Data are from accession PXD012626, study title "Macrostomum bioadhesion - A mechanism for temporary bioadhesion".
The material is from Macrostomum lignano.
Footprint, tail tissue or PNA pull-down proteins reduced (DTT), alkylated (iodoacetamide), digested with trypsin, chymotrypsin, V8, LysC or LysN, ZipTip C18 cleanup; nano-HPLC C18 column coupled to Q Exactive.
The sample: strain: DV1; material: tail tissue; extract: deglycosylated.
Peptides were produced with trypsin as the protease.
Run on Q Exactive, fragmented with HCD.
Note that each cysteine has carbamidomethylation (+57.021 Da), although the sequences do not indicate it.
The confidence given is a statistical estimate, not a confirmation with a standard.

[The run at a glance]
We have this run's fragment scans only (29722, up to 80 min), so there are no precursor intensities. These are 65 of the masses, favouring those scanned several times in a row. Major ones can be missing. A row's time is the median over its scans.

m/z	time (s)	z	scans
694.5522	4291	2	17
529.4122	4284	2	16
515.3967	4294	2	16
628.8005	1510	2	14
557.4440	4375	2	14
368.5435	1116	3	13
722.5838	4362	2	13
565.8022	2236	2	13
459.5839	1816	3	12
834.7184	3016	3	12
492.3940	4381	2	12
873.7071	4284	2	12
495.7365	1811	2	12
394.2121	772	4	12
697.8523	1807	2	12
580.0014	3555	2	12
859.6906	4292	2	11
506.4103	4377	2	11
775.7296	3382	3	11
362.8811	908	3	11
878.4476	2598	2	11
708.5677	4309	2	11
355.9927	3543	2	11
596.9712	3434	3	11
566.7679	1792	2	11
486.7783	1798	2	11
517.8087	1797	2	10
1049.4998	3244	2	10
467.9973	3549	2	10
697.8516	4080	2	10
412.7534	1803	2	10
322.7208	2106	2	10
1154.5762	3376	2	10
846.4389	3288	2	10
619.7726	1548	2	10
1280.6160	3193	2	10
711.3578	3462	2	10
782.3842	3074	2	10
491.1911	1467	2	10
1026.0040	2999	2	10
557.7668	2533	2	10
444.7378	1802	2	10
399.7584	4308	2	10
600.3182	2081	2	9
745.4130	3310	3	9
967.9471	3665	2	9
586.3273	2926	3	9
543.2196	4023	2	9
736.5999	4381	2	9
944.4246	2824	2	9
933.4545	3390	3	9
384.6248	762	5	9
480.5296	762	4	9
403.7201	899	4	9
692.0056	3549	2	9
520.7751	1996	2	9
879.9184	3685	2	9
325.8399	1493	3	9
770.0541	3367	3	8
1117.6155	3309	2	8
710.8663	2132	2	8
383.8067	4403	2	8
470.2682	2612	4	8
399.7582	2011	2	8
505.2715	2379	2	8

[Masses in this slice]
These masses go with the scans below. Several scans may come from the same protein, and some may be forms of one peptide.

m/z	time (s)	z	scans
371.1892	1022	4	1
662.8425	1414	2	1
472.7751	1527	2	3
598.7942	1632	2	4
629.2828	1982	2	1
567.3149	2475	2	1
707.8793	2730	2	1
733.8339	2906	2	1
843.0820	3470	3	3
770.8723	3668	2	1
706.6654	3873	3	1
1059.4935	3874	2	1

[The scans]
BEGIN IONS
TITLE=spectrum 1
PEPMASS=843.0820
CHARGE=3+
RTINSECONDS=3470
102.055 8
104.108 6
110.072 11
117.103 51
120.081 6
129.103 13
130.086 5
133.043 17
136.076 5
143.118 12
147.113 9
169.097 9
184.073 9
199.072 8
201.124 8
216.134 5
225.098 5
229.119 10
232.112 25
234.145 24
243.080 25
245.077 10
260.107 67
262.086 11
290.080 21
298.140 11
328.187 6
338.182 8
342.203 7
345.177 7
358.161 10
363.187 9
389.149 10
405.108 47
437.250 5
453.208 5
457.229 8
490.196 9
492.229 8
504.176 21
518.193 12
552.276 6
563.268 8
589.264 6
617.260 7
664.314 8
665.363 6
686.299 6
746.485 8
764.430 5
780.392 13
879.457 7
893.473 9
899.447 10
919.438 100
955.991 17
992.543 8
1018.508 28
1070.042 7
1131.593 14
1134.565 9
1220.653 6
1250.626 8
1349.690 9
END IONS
Plausible peptides:
1. VCEDILDVLDSHLVPSATAEESK, 0.99
From: 14-3-3 protein epsilon (BOX15_Mlig008321g2, A0A267G3S1)
Ion assignments:
| m/z | ion |
|---|---|
| 102.055 | imm. E |
| 110.072 | imm. H |
| 129.103 | y1-18 |
| 130.086 | y1-17 |
| 133.043 | imm. C(cam) |
| 147.113 | y1 |
| 201.124 | int DI-28 |
| 216.134 | y2-18 |
| 225.098 | int SH |
| 229.119 | int DI |
| 232.112 | a2 |
| 234.145 | y2 |
| 245.077 | int ED |
| 260.107 | b2 |
| 262.086 | int CE-28 |
| 290.080 | int CE |
| 328.187 | int LDV |
| 338.182 | int SHL |
| 342.203 | int DIL |
| 345.177 | y3-18 |
| 358.161 | int EDI |
| 363.187 | y3 |
| 389.149 | b3 |
| 405.108 | int CED |
| 437.250 | int SHLV |
| 453.208 | int LDSH |
| 457.229 | int DILD |
| 492.229 | y4 |
| 504.176 | b4 |
| 518.193 | int CEDI |
| 563.268 | y5 |
| 589.264 | a5 |
| 617.260 | b5 |
| 664.314 | y6 |
| 899.447 | y17^2 |
| 919.438 | y9 |
| 955.991 | y18^2 |
| 1018.508 | y10 |
| 1070.042 | y20^2 |
| 1131.593 | y11 |
| 1134.565 | y21^2 |

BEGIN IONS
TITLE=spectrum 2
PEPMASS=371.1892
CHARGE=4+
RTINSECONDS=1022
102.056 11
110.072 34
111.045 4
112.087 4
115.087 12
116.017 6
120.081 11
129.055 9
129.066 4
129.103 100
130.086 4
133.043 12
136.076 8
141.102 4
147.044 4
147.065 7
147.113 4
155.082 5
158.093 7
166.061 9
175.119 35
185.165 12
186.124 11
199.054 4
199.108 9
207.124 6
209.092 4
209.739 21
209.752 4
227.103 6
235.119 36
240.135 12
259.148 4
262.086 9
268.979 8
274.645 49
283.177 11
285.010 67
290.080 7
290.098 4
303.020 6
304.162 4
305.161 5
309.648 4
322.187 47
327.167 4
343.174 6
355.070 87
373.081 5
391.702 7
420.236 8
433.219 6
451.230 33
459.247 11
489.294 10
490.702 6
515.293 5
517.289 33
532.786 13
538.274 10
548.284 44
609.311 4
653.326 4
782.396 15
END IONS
Plausible peptides:
1. CEKPGKPHPEFR, 0.99
From: Prealbumin-like fold domain-containing protein (BOX15_Mlig030555g1, A0A267FEB9)
Ion assignments:
| m/z | ion |
|---|---|
| 102.056 | imm. E |
| 110.072 | imm. H |
| 112.087 | imm. R-17 |
| 120.081 | imm. F |
| 133.043 | a1 |
| 158.093 | y1-17 |
| 175.119 | y1 |
| 262.086 | a2 |
| 274.645 | y4^2 |
| 283.177 | int KPG |
| 290.080 | b2 |
| 305.161 | y2-17 |
| 322.187 | y2 |
| 343.174 | y5^2 |
| 391.702 | y6^2 |
| 420.236 | int GKPH |
| 433.219 | y3-18 |
| 451.230 | y3 |
| 517.289 | int PGKPH |
| 532.786 | y9^2 |
| 548.284 | y4 |
| 782.396 | y6 |

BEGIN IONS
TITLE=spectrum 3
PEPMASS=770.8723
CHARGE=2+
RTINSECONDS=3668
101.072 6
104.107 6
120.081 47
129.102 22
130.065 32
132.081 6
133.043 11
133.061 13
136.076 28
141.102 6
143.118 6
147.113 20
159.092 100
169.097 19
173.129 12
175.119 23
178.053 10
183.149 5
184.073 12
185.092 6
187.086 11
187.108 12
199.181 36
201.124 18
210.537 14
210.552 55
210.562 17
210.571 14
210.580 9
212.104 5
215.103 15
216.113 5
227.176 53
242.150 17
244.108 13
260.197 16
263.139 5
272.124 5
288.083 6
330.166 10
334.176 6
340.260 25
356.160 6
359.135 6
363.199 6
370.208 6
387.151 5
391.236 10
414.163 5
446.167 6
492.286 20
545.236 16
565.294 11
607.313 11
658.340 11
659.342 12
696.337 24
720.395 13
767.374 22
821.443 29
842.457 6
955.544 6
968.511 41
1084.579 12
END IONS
Plausible peptides:
1. VDDGWFTLDTMLK, 0.99
From: HTH La-type RNA-binding domain-containing protein (BOX15_Mlig008702g1, A0A267F6X7)
Ion assignments:
| m/z | ion |
|---|---|
| 120.081 | imm. F |
| 129.102 | y1-18 |
| 147.113 | y1 |
| 159.092 | imm. W |
| 187.108 | a2 |
| 215.103 | b2 |
| 260.197 | y2 |
| 288.083 | int DDG |
| 330.166 | int TLD |
| 359.135 | int DGW |
| 387.151 | b4 |
| 391.236 | y3 |
| 492.286 | y4 |
| 607.313 | y5 |
| 720.395 | y6 |
| 821.443 | y7 |
| 968.511 | y8 |

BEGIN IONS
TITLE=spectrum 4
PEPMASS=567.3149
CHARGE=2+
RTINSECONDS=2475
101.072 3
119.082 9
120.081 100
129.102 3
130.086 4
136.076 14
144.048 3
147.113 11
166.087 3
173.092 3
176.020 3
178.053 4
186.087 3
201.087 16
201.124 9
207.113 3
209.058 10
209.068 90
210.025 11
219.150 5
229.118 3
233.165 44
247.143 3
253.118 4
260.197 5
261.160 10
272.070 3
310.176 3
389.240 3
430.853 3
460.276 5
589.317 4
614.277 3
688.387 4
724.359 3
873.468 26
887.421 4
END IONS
Plausible peptides:
1. FLGQVEAELK, 0.99
From: 14-3-3 protein epsilon (BOX15_Mlig008321g2, A0A267G3S1)
Ion assignments:
| m/z | ion |
|---|---|
| 101.072 | imm. Q |
| 120.081 | imm. F |
| 129.102 | y1-18 |
| 130.086 | y1-17 |
| 147.113 | y1 |
| 173.092 | int EA-28 |
| 186.087 | int GQ |
| 201.087 | int EA |
| 201.124 | int VE-28 |
| 229.118 | int VE |
| 233.165 | a2 |
| 260.197 | y2 |
| 261.160 | b2 |
| 389.240 | y3 |
| 460.276 | y4 |
| 589.317 | y5 |
| 688.387 | y6 |
| 873.468 | y8 |

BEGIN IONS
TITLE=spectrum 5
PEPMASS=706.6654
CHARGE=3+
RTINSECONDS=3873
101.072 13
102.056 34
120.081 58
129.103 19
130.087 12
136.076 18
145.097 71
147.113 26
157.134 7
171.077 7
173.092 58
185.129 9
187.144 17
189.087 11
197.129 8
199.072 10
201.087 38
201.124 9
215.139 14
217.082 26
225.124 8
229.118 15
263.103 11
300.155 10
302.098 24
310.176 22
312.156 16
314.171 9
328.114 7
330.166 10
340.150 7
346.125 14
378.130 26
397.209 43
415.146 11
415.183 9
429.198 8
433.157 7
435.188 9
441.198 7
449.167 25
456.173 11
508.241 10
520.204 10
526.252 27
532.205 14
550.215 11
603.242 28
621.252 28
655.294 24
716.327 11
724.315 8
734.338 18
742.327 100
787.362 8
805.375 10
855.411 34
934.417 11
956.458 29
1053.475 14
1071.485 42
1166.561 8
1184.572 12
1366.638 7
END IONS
Plausible peptides:
1. TAFDDAIAELDTLSEESYK, 0.99
From: 14-3-3 protein epsilon (BOX15_Mlig008321g2, A0A267G3S1)
Ion assignments:
| m/z | ion |
|---|---|
| 102.056 | imm. E |
| 120.081 | imm. F |
| 129.103 | y1-18 |
| 130.087 | y1-17 |
| 136.076 | imm. Y |
| 145.097 | a2 |
| 147.113 | y1 |
| 157.134 | int AI-28 |
| 173.092 | b2 |
| 185.129 | int AI |
| 187.144 | int TL-28 |
| 189.087 | int DT-28 |
| 197.129 | int TL-18 |
| 199.072 | int DT-18 |
| 201.087 | int AE |
| 201.124 | int LS |
| 215.139 | int TL |
| 217.082 | int DT |
| 229.118 | int LD |
| 263.103 | int FD |
| 300.155 | int DAI |
| 302.098 | int DDA |
| 310.176 | y2 |
| 312.156 | int LDT-18 |
| 314.171 | int IAE |
| 328.114 | int SEE-18 |
| 330.166 | int LDT |
| 346.125 | int SEE |
| 378.130 | int FDD |
| 397.209 | y3 |
| 415.183 | int DDAI |
| 429.198 | int AELD |
| 433.157 | int SEES |
| 435.188 | b4 |
| 449.167 | int AFDD |
| 508.241 | y4-18 |
| 526.252 | y4 |
| 532.205 | b5-18 |
| 550.215 | b5 |
| 603.242 | b6-18 |
| 621.252 | b6 |
| 655.294 | y5 |
| 716.327 | b7-18 |
| 724.315 | y6-18 |
| 734.338 | b7 |
| 742.327 | y6 |
| 787.362 | b8-18 |
| 805.375 | b8 |
| 855.411 | y7 |
| 934.417 | b9 |
| 956.458 | y8 |
| 1053.475 | y9-18 |
| 1071.485 | y9 |
| 1166.561 | y10-18 |
| 1184.572 | y10 |
| 1366.638 | y12-18 |

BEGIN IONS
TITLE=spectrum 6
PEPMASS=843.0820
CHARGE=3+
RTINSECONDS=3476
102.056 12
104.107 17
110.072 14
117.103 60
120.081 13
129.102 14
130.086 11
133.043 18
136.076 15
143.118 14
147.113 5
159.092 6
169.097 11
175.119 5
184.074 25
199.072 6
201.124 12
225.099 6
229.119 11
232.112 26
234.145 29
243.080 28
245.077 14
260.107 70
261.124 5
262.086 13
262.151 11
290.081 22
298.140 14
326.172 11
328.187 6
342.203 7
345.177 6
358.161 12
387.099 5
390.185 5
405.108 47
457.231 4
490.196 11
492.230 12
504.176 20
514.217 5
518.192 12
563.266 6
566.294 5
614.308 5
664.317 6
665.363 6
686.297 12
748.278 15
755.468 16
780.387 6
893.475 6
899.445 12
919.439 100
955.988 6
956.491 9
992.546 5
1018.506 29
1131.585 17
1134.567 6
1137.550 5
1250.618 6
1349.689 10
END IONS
Same precursor as scan 1 and at about the same time. Shared peaks include that scan's y5, y6, y9, y10, y11, y17^2, y18^2 and y21^2.
Plausible peptides:
1. VCEDILDVLDSHLVPSATAEESK, 0.99
From: 14-3-3 protein epsilon (BOX15_Mlig008321g2, A0A267G3S1)
Ion assignments:
| m/z | ion |
|---|---|
| 102.056 | imm. E |
| 110.072 | imm. H |
| 129.102 | y1-18 |
| 130.086 | y1-17 |
| 133.043 | imm. C(cam) |
| 147.113 | y1 |
| 201.124 | int DI-28 |
| 225.099 | int SH |
| 229.119 | int DI |
| 232.112 | a2 |
| 234.145 | y2 |
| 245.077 | int ED |
| 260.107 | b2 |
| 262.086 | int CE-28 |
| 290.081 | int CE |
| 328.187 | int LDV |
| 342.203 | int DIL |
| 345.177 | y3-18 |
| 358.161 | int EDI |
| 387.099 | int CED-18 |
| 405.108 | int CED |
| 457.231 | int DILD |
| 492.230 | y4 |
| 504.176 | b4 |
| 518.192 | int CEDI |
| 563.266 | y5 |
| 566.294 | y11^2 |
| 664.317 | y6 |
| 899.445 | y17^2 |
| 919.439 | y9 |
| 955.988 | y18^2 |
| 956.491 | y18^2 M+1 |
| 1018.506 | y10 |
| 1131.585 | y11 |
| 1134.567 | y21^2 |

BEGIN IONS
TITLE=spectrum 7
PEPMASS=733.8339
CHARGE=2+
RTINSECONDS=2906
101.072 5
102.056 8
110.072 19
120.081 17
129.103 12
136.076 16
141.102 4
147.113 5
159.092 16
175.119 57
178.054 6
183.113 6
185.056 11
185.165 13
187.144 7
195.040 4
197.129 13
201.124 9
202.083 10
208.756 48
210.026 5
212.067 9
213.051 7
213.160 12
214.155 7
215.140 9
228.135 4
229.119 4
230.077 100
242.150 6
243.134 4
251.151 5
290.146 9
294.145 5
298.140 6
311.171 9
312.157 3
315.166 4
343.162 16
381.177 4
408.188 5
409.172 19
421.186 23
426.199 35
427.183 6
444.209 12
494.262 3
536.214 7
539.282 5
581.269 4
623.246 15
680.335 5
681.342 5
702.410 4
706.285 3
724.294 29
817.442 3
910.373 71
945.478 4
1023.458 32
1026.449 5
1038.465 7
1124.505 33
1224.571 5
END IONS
Plausible peptides:
1. DNLTLWTSDMDR, 0.99
From: 14-3-3 protein epsilon (BOX15_Mlig008321g2, A0A267G3S1)
Ion assignments:
| m/z | ion |
|---|---|
| 159.092 | imm. W |
| 175.119 | y1 |
| 187.144 | int LT-28 |
| 197.129 | int LT-18 |
| 202.083 | a2 |
| 212.067 | b2-18 |
| 213.051 | b2-17 |
| 215.140 | int LT |
| 228.135 | int NL |
| 230.077 | b2 |
| 290.146 | y2 |
| 315.166 | a3 |
| 343.162 | b3 |
| 421.186 | y3 |
| 426.199 | b4-18 |
| 427.183 | b4-17 |
| 444.209 | b4 |
| 536.214 | y4 |
| 539.282 | b5-18 |
| 623.246 | y5 |
| 706.285 | y6-18 |
| 724.294 | y6 |
| 910.373 | y7 |
| 1023.458 | y8 |
| 1124.505 | y9 |

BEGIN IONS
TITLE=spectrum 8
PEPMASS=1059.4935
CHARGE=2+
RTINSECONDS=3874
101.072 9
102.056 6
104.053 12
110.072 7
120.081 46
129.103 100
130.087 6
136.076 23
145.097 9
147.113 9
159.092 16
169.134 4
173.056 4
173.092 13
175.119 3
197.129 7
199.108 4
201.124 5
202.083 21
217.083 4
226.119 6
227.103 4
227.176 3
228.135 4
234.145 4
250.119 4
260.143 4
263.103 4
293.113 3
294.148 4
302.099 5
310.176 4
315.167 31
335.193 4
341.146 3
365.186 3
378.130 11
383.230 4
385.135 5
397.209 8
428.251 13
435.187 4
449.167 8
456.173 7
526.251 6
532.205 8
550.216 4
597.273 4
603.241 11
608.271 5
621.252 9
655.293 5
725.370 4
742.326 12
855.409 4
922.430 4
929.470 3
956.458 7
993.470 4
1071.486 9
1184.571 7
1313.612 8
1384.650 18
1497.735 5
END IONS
The same neutral mass as scan 5, in a different charge state and at about the same time. Recurring here: that scan's y3, y4, y5, y6, y7, y8, y9 and y10.
Plausible peptides:
1. TAFDDAIAELDTLSEESYK, 0.99
From: 14-3-3 protein epsilon (BOX15_Mlig008321g2, A0A267G3S1)
Ion assignments:
| m/z | ion |
|---|---|
| 102.056 | imm. E |
| 120.081 | imm. F |
| 129.103 | y1-18 |
| 130.087 | y1-17 |
| 136.076 | imm. Y |
| 145.097 | a2 |
| 147.113 | y1 |
| 173.092 | b2 |
| 302.099 | int DDA |
| 310.176 | y2 |
| 378.130 | int FDD |
| 397.209 | y3 |
| 435.187 | b4 |
| 449.167 | int AFDD |
| 526.251 | y4 |
| 532.205 | b5-18 |
| 550.216 | b5 |
| 603.241 | b6-18 |
| 621.252 | b6 |
| 655.293 | y5 |
| 742.326 | y6 |
| 855.409 | y7 |
| 956.458 | y8 |
| 1071.486 | y9 |
| 1184.571 | y10 |
| 1313.612 | y11 |
| 1384.650 | y12 |
| 1497.735 | y13 |

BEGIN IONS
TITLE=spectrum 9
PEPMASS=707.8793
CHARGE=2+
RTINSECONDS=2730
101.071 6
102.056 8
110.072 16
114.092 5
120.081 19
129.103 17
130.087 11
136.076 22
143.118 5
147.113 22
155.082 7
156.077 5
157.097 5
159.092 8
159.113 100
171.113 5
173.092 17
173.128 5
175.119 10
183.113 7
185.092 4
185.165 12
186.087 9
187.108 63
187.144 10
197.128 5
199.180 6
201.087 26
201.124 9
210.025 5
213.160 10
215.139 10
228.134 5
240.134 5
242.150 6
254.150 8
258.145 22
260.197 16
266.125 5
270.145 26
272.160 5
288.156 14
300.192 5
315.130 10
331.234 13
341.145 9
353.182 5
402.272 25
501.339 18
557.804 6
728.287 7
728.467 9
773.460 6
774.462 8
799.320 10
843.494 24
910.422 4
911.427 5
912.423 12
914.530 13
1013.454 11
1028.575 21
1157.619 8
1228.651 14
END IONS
Plausible peptides:
1. SVAENADNIVAALK, 0.99
From: HTH La-type RNA-binding domain-containing protein (BOX15_Mlig008702g1, A0A267F6X7)
Ion assignments:
| m/z | ion |
|---|---|
| 102.056 | imm. E |
| 129.103 | y1-18 |
| 130.087 | y1-17 |
| 143.118 | int VA-28 |
| 147.113 | y1 |
| 159.113 | a2 |
| 171.113 | int VA |
| 173.092 | int AE-28 |
| 185.165 | int IV-28 |
| 186.087 | int NA |
| 187.108 | b2 |
| 201.087 | int AE |
| 213.160 | int IV |
| 228.134 | int NI |
| 240.134 | b3-18 |
| 242.150 | int VAA |
| 258.145 | b3 |
| 260.197 | y2 |
| 315.130 | int AEN |
| 331.234 | y3 |
| 402.272 | y4 |
| 501.339 | y5 |
| 728.467 | y7 |
| 843.494 | y8 |
| 914.530 | y9 |
| 1028.575 | y10 |
| 1157.619 | y11 |
| 1228.651 | y12 |

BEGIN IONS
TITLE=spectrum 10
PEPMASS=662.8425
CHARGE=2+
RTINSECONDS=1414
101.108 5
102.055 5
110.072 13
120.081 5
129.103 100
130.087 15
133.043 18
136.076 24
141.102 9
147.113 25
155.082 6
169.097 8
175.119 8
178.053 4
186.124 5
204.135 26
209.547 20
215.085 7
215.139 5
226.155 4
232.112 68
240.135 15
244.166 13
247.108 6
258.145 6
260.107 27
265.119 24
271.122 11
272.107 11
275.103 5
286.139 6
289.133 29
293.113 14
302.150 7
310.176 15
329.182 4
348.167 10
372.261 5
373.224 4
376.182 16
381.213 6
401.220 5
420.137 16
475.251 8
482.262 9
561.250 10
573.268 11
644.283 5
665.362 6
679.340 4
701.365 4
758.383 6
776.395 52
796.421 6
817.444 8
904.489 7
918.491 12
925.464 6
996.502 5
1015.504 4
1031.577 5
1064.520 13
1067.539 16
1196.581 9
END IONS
Plausible peptides:
1. KEAAENSLTAYK, 0.99
From: 14-3-3 protein epsilon (BOX15_Mlig008321g2, A0A267G3S1)
Ion assignments:
| m/z | ion |
|---|---|
| 101.108 | a1 |
| 102.055 | imm. E |
| 129.103 | y1-18 |
| 130.087 | y1-17 |
| 136.076 | imm. Y |
| 147.113 | y1 |
| 240.135 | b2-18 |
| 258.145 | b2 |
| 310.176 | y2 |
| 329.182 | b3 |
| 381.213 | y3 |
| 482.262 | y4 |
| 796.421 | y7 |
| 925.464 | y8 |
| 996.502 | y9 |
| 1015.504 | b10 |
| 1067.539 | y10 |
| 1196.581 | y11 |

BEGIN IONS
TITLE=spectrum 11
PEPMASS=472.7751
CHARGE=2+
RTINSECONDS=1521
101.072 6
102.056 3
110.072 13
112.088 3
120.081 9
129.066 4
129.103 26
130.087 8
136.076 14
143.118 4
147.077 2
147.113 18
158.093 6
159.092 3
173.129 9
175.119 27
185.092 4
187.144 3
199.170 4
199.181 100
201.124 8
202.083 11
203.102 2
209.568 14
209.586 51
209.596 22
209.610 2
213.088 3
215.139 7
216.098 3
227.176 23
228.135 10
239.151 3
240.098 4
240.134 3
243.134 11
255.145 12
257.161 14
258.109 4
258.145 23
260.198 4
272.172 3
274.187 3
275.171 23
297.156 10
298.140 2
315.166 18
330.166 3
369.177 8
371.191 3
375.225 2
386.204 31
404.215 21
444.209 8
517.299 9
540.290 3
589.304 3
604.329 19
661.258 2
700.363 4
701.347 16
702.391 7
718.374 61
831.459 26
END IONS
Plausible peptides:
1. ILNSIEQK, 0.99
From: 14-3-3 protein epsilon (BOX15_Mlig008321g2, A0A267G3S1)
Ion assignments:
| m/z | ion |
|---|---|
| 101.072 | imm. Q |
| 102.056 | imm. E |
| 129.103 | y1-18 |
| 130.087 | y1-17 |
| 147.113 | y1 |
| 173.129 | int SI-28 |
| 199.181 | a2 |
| 201.124 | int SI |
| 202.083 | int NS |
| 215.139 | int IE-28 |
| 227.176 | b2 |
| 228.135 | int LN |
| 240.098 | int EQ-18 |
| 243.134 | int IE |
| 257.161 | y2-18 |
| 258.109 | int EQ |
| 258.145 | y2-17 |
| 275.171 | y2 |
| 297.156 | int LNS-18 |
| 315.166 | int LNS |
| 330.166 | int SIE |
| 371.191 | int IEQ |
| 386.204 | y3-18 |
| 404.215 | y3 |
| 444.209 | int NSIE |
| 517.299 | y4 |
| 604.329 | y5 |
| 700.363 | y6-18 |
| 701.347 | y6-17 |
| 718.374 | y6 |
| 831.459 | y7 |

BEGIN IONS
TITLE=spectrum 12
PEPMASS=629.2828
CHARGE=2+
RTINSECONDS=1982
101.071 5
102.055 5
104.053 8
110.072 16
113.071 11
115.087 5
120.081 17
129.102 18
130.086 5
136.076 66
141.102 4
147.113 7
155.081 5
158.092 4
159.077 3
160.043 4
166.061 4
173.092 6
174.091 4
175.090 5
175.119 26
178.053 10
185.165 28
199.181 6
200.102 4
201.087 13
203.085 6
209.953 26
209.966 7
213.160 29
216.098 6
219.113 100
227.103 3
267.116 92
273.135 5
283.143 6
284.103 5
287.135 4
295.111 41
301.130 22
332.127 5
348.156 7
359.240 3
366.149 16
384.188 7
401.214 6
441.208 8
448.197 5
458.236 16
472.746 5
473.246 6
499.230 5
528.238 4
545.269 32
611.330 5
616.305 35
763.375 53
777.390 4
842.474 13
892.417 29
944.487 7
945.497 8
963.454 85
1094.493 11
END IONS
Plausible peptides:
1. YMAEFASGPER, 0.99
From: 14-3-3 protein epsilon (BOX15_Mlig008321g2, A0A267G3S1)
Ion assignments:
| m/z | ion |
|---|---|
| 102.055 | imm. E |
| 104.053 | imm. M |
| 120.081 | imm. F |
| 136.076 | imm. Y |
| 155.081 | int GP |
| 158.092 | y1-17 |
| 159.077 | int AS |
| 173.092 | int AE-28 |
| 175.090 | int MA-28 |
| 175.119 | y1 |
| 201.087 | int AE |
| 203.085 | int MA |
| 216.098 | int ASG |
| 219.113 | int FA |
| 227.103 | int PE |
| 267.116 | a2 |
| 273.135 | y5^2 |
| 287.135 | y2-17 |
| 295.111 | b2 |
| 332.127 | int MAE |
| 348.156 | int AEF |
| 366.149 | b3 |
| 384.188 | y3-17 |
| 401.214 | y3 |
| 441.208 | y4-17 |
| 458.236 | y4 |
| 528.238 | y5-17 |
| 545.269 | y5 |
| 616.305 | y6 |
| 763.375 | y7 |
| 892.417 | y8 |
| 963.454 | y9 |
| 1094.493 | y10 |

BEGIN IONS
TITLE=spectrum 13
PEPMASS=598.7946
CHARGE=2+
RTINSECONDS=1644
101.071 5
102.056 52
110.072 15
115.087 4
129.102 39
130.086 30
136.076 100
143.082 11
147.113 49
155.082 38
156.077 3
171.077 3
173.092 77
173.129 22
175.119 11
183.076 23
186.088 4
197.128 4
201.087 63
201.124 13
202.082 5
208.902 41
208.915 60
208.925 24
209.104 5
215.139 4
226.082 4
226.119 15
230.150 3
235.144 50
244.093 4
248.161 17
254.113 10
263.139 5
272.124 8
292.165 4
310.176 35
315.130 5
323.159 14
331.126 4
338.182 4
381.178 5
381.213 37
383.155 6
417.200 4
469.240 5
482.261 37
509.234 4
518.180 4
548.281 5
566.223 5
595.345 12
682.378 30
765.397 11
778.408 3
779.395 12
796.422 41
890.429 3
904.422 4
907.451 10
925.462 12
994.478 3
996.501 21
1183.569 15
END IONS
Against scan 10, the neutral mass is about 128.10 Da lighter. Recurring here: that scan's y1, y2, y3, y4, y7, y8 and y9. Shifted by that mass: that scan's b3 to 201.087 (b2 here).
Plausible peptides:
1. EAAENSLTAYK, 0.99
From: 14-3-3 protein epsilon (BOX15_Mlig008321g2, A0A267G3S1)
Ion assignments:
| m/z | ion |
|---|---|
| 102.056 | a1 |
| 115.087 | int AA-28 |
| 129.102 | y1-18 |
| 130.086 | y1-17 |
| 136.076 | imm. Y |
| 143.082 | int AA |
| 147.113 | y1 |
| 173.092 | a2 |
| 173.129 | int SL-28 |
| 183.076 | b2-18 |
| 197.128 | int LT-18 |
| 201.087 | b2 |
| 201.124 | int SL |
| 202.082 | int NS |
| 215.139 | int LT |
| 226.082 | int EN-18 |
| 244.093 | int EN |
| 254.113 | b3-18 |
| 272.124 | b3 |
| 292.165 | y2-18 |
| 310.176 | y2 |
| 315.130 | int AEN |
| 331.126 | int ENS |
| 381.213 | y3 |
| 383.155 | b4-18 |
| 482.261 | y4 |
| 595.345 | y5 |
| 682.378 | y6 |
| 778.408 | y7-18 |
| 779.395 | y7-17 |
| 796.422 | y7 |
| 907.451 | y8-18 |
| 925.462 | y8 |
| 996.501 | y9 |

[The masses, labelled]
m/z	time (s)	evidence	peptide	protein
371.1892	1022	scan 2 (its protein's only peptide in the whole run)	CEKPGKPHPEFR	Prealbumin-like fold domain-containing protein (A0A267FEB9) (rests on one peptide)
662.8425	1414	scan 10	KEAAENSLTAYK	14-3-3 protein epsilon (A0A267G3S1)
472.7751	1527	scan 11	ILNSIEQK	14-3-3 protein epsilon (A0A267G3S1)
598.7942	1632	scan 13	EAAENSLTAYK	14-3-3 protein epsilon (A0A267G3S1)
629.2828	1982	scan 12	YMAEFASGPER	14-3-3 protein epsilon (A0A267G3S1)
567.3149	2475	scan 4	FLGQVEAELK	14-3-3 protein epsilon (A0A267G3S1)
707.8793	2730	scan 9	SVAENADNIVAALK	HTH La-type RNA-binding domain-containing protein (A0A267F6X7)
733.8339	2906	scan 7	DNLTLWTSDMDR	14-3-3 protein epsilon (A0A267G3S1)
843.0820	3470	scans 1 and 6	VCEDILDVLDSHLVPSATAEESK	14-3-3 protein epsilon (A0A267G3S1)
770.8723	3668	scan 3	VDDGWFTLDTMLK	HTH La-type RNA-binding domain-containing protein (A0A267F6X7)
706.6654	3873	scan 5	TAFDDAIAELDTLSEESYK	14-3-3 protein epsilon (A0A267G3S1)
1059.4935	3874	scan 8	TAFDDAIAELDTLSEESYK	14-3-3 protein epsilon (A0A267G3S1)

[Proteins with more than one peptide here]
- Scans 1, 4, 5, 6, 7, 8, 10, 11, 12 and 13: 8 peptides of 14-3-3 protein epsilon (BOX15_Mlig008321g2, A0A267G3S1). These scans cover residues 64-71, 87-96, 98-120, 133-155, 199-217 and 228-239 of its 255 residues.
- Scans 3 and 9: 2 peptides of HTH La-type RNA-binding domain-containing protein (BOX15_Mlig008702g1, A0A267F6X7). These scans cover residues 44-56 and 62-75 of its 395 residues.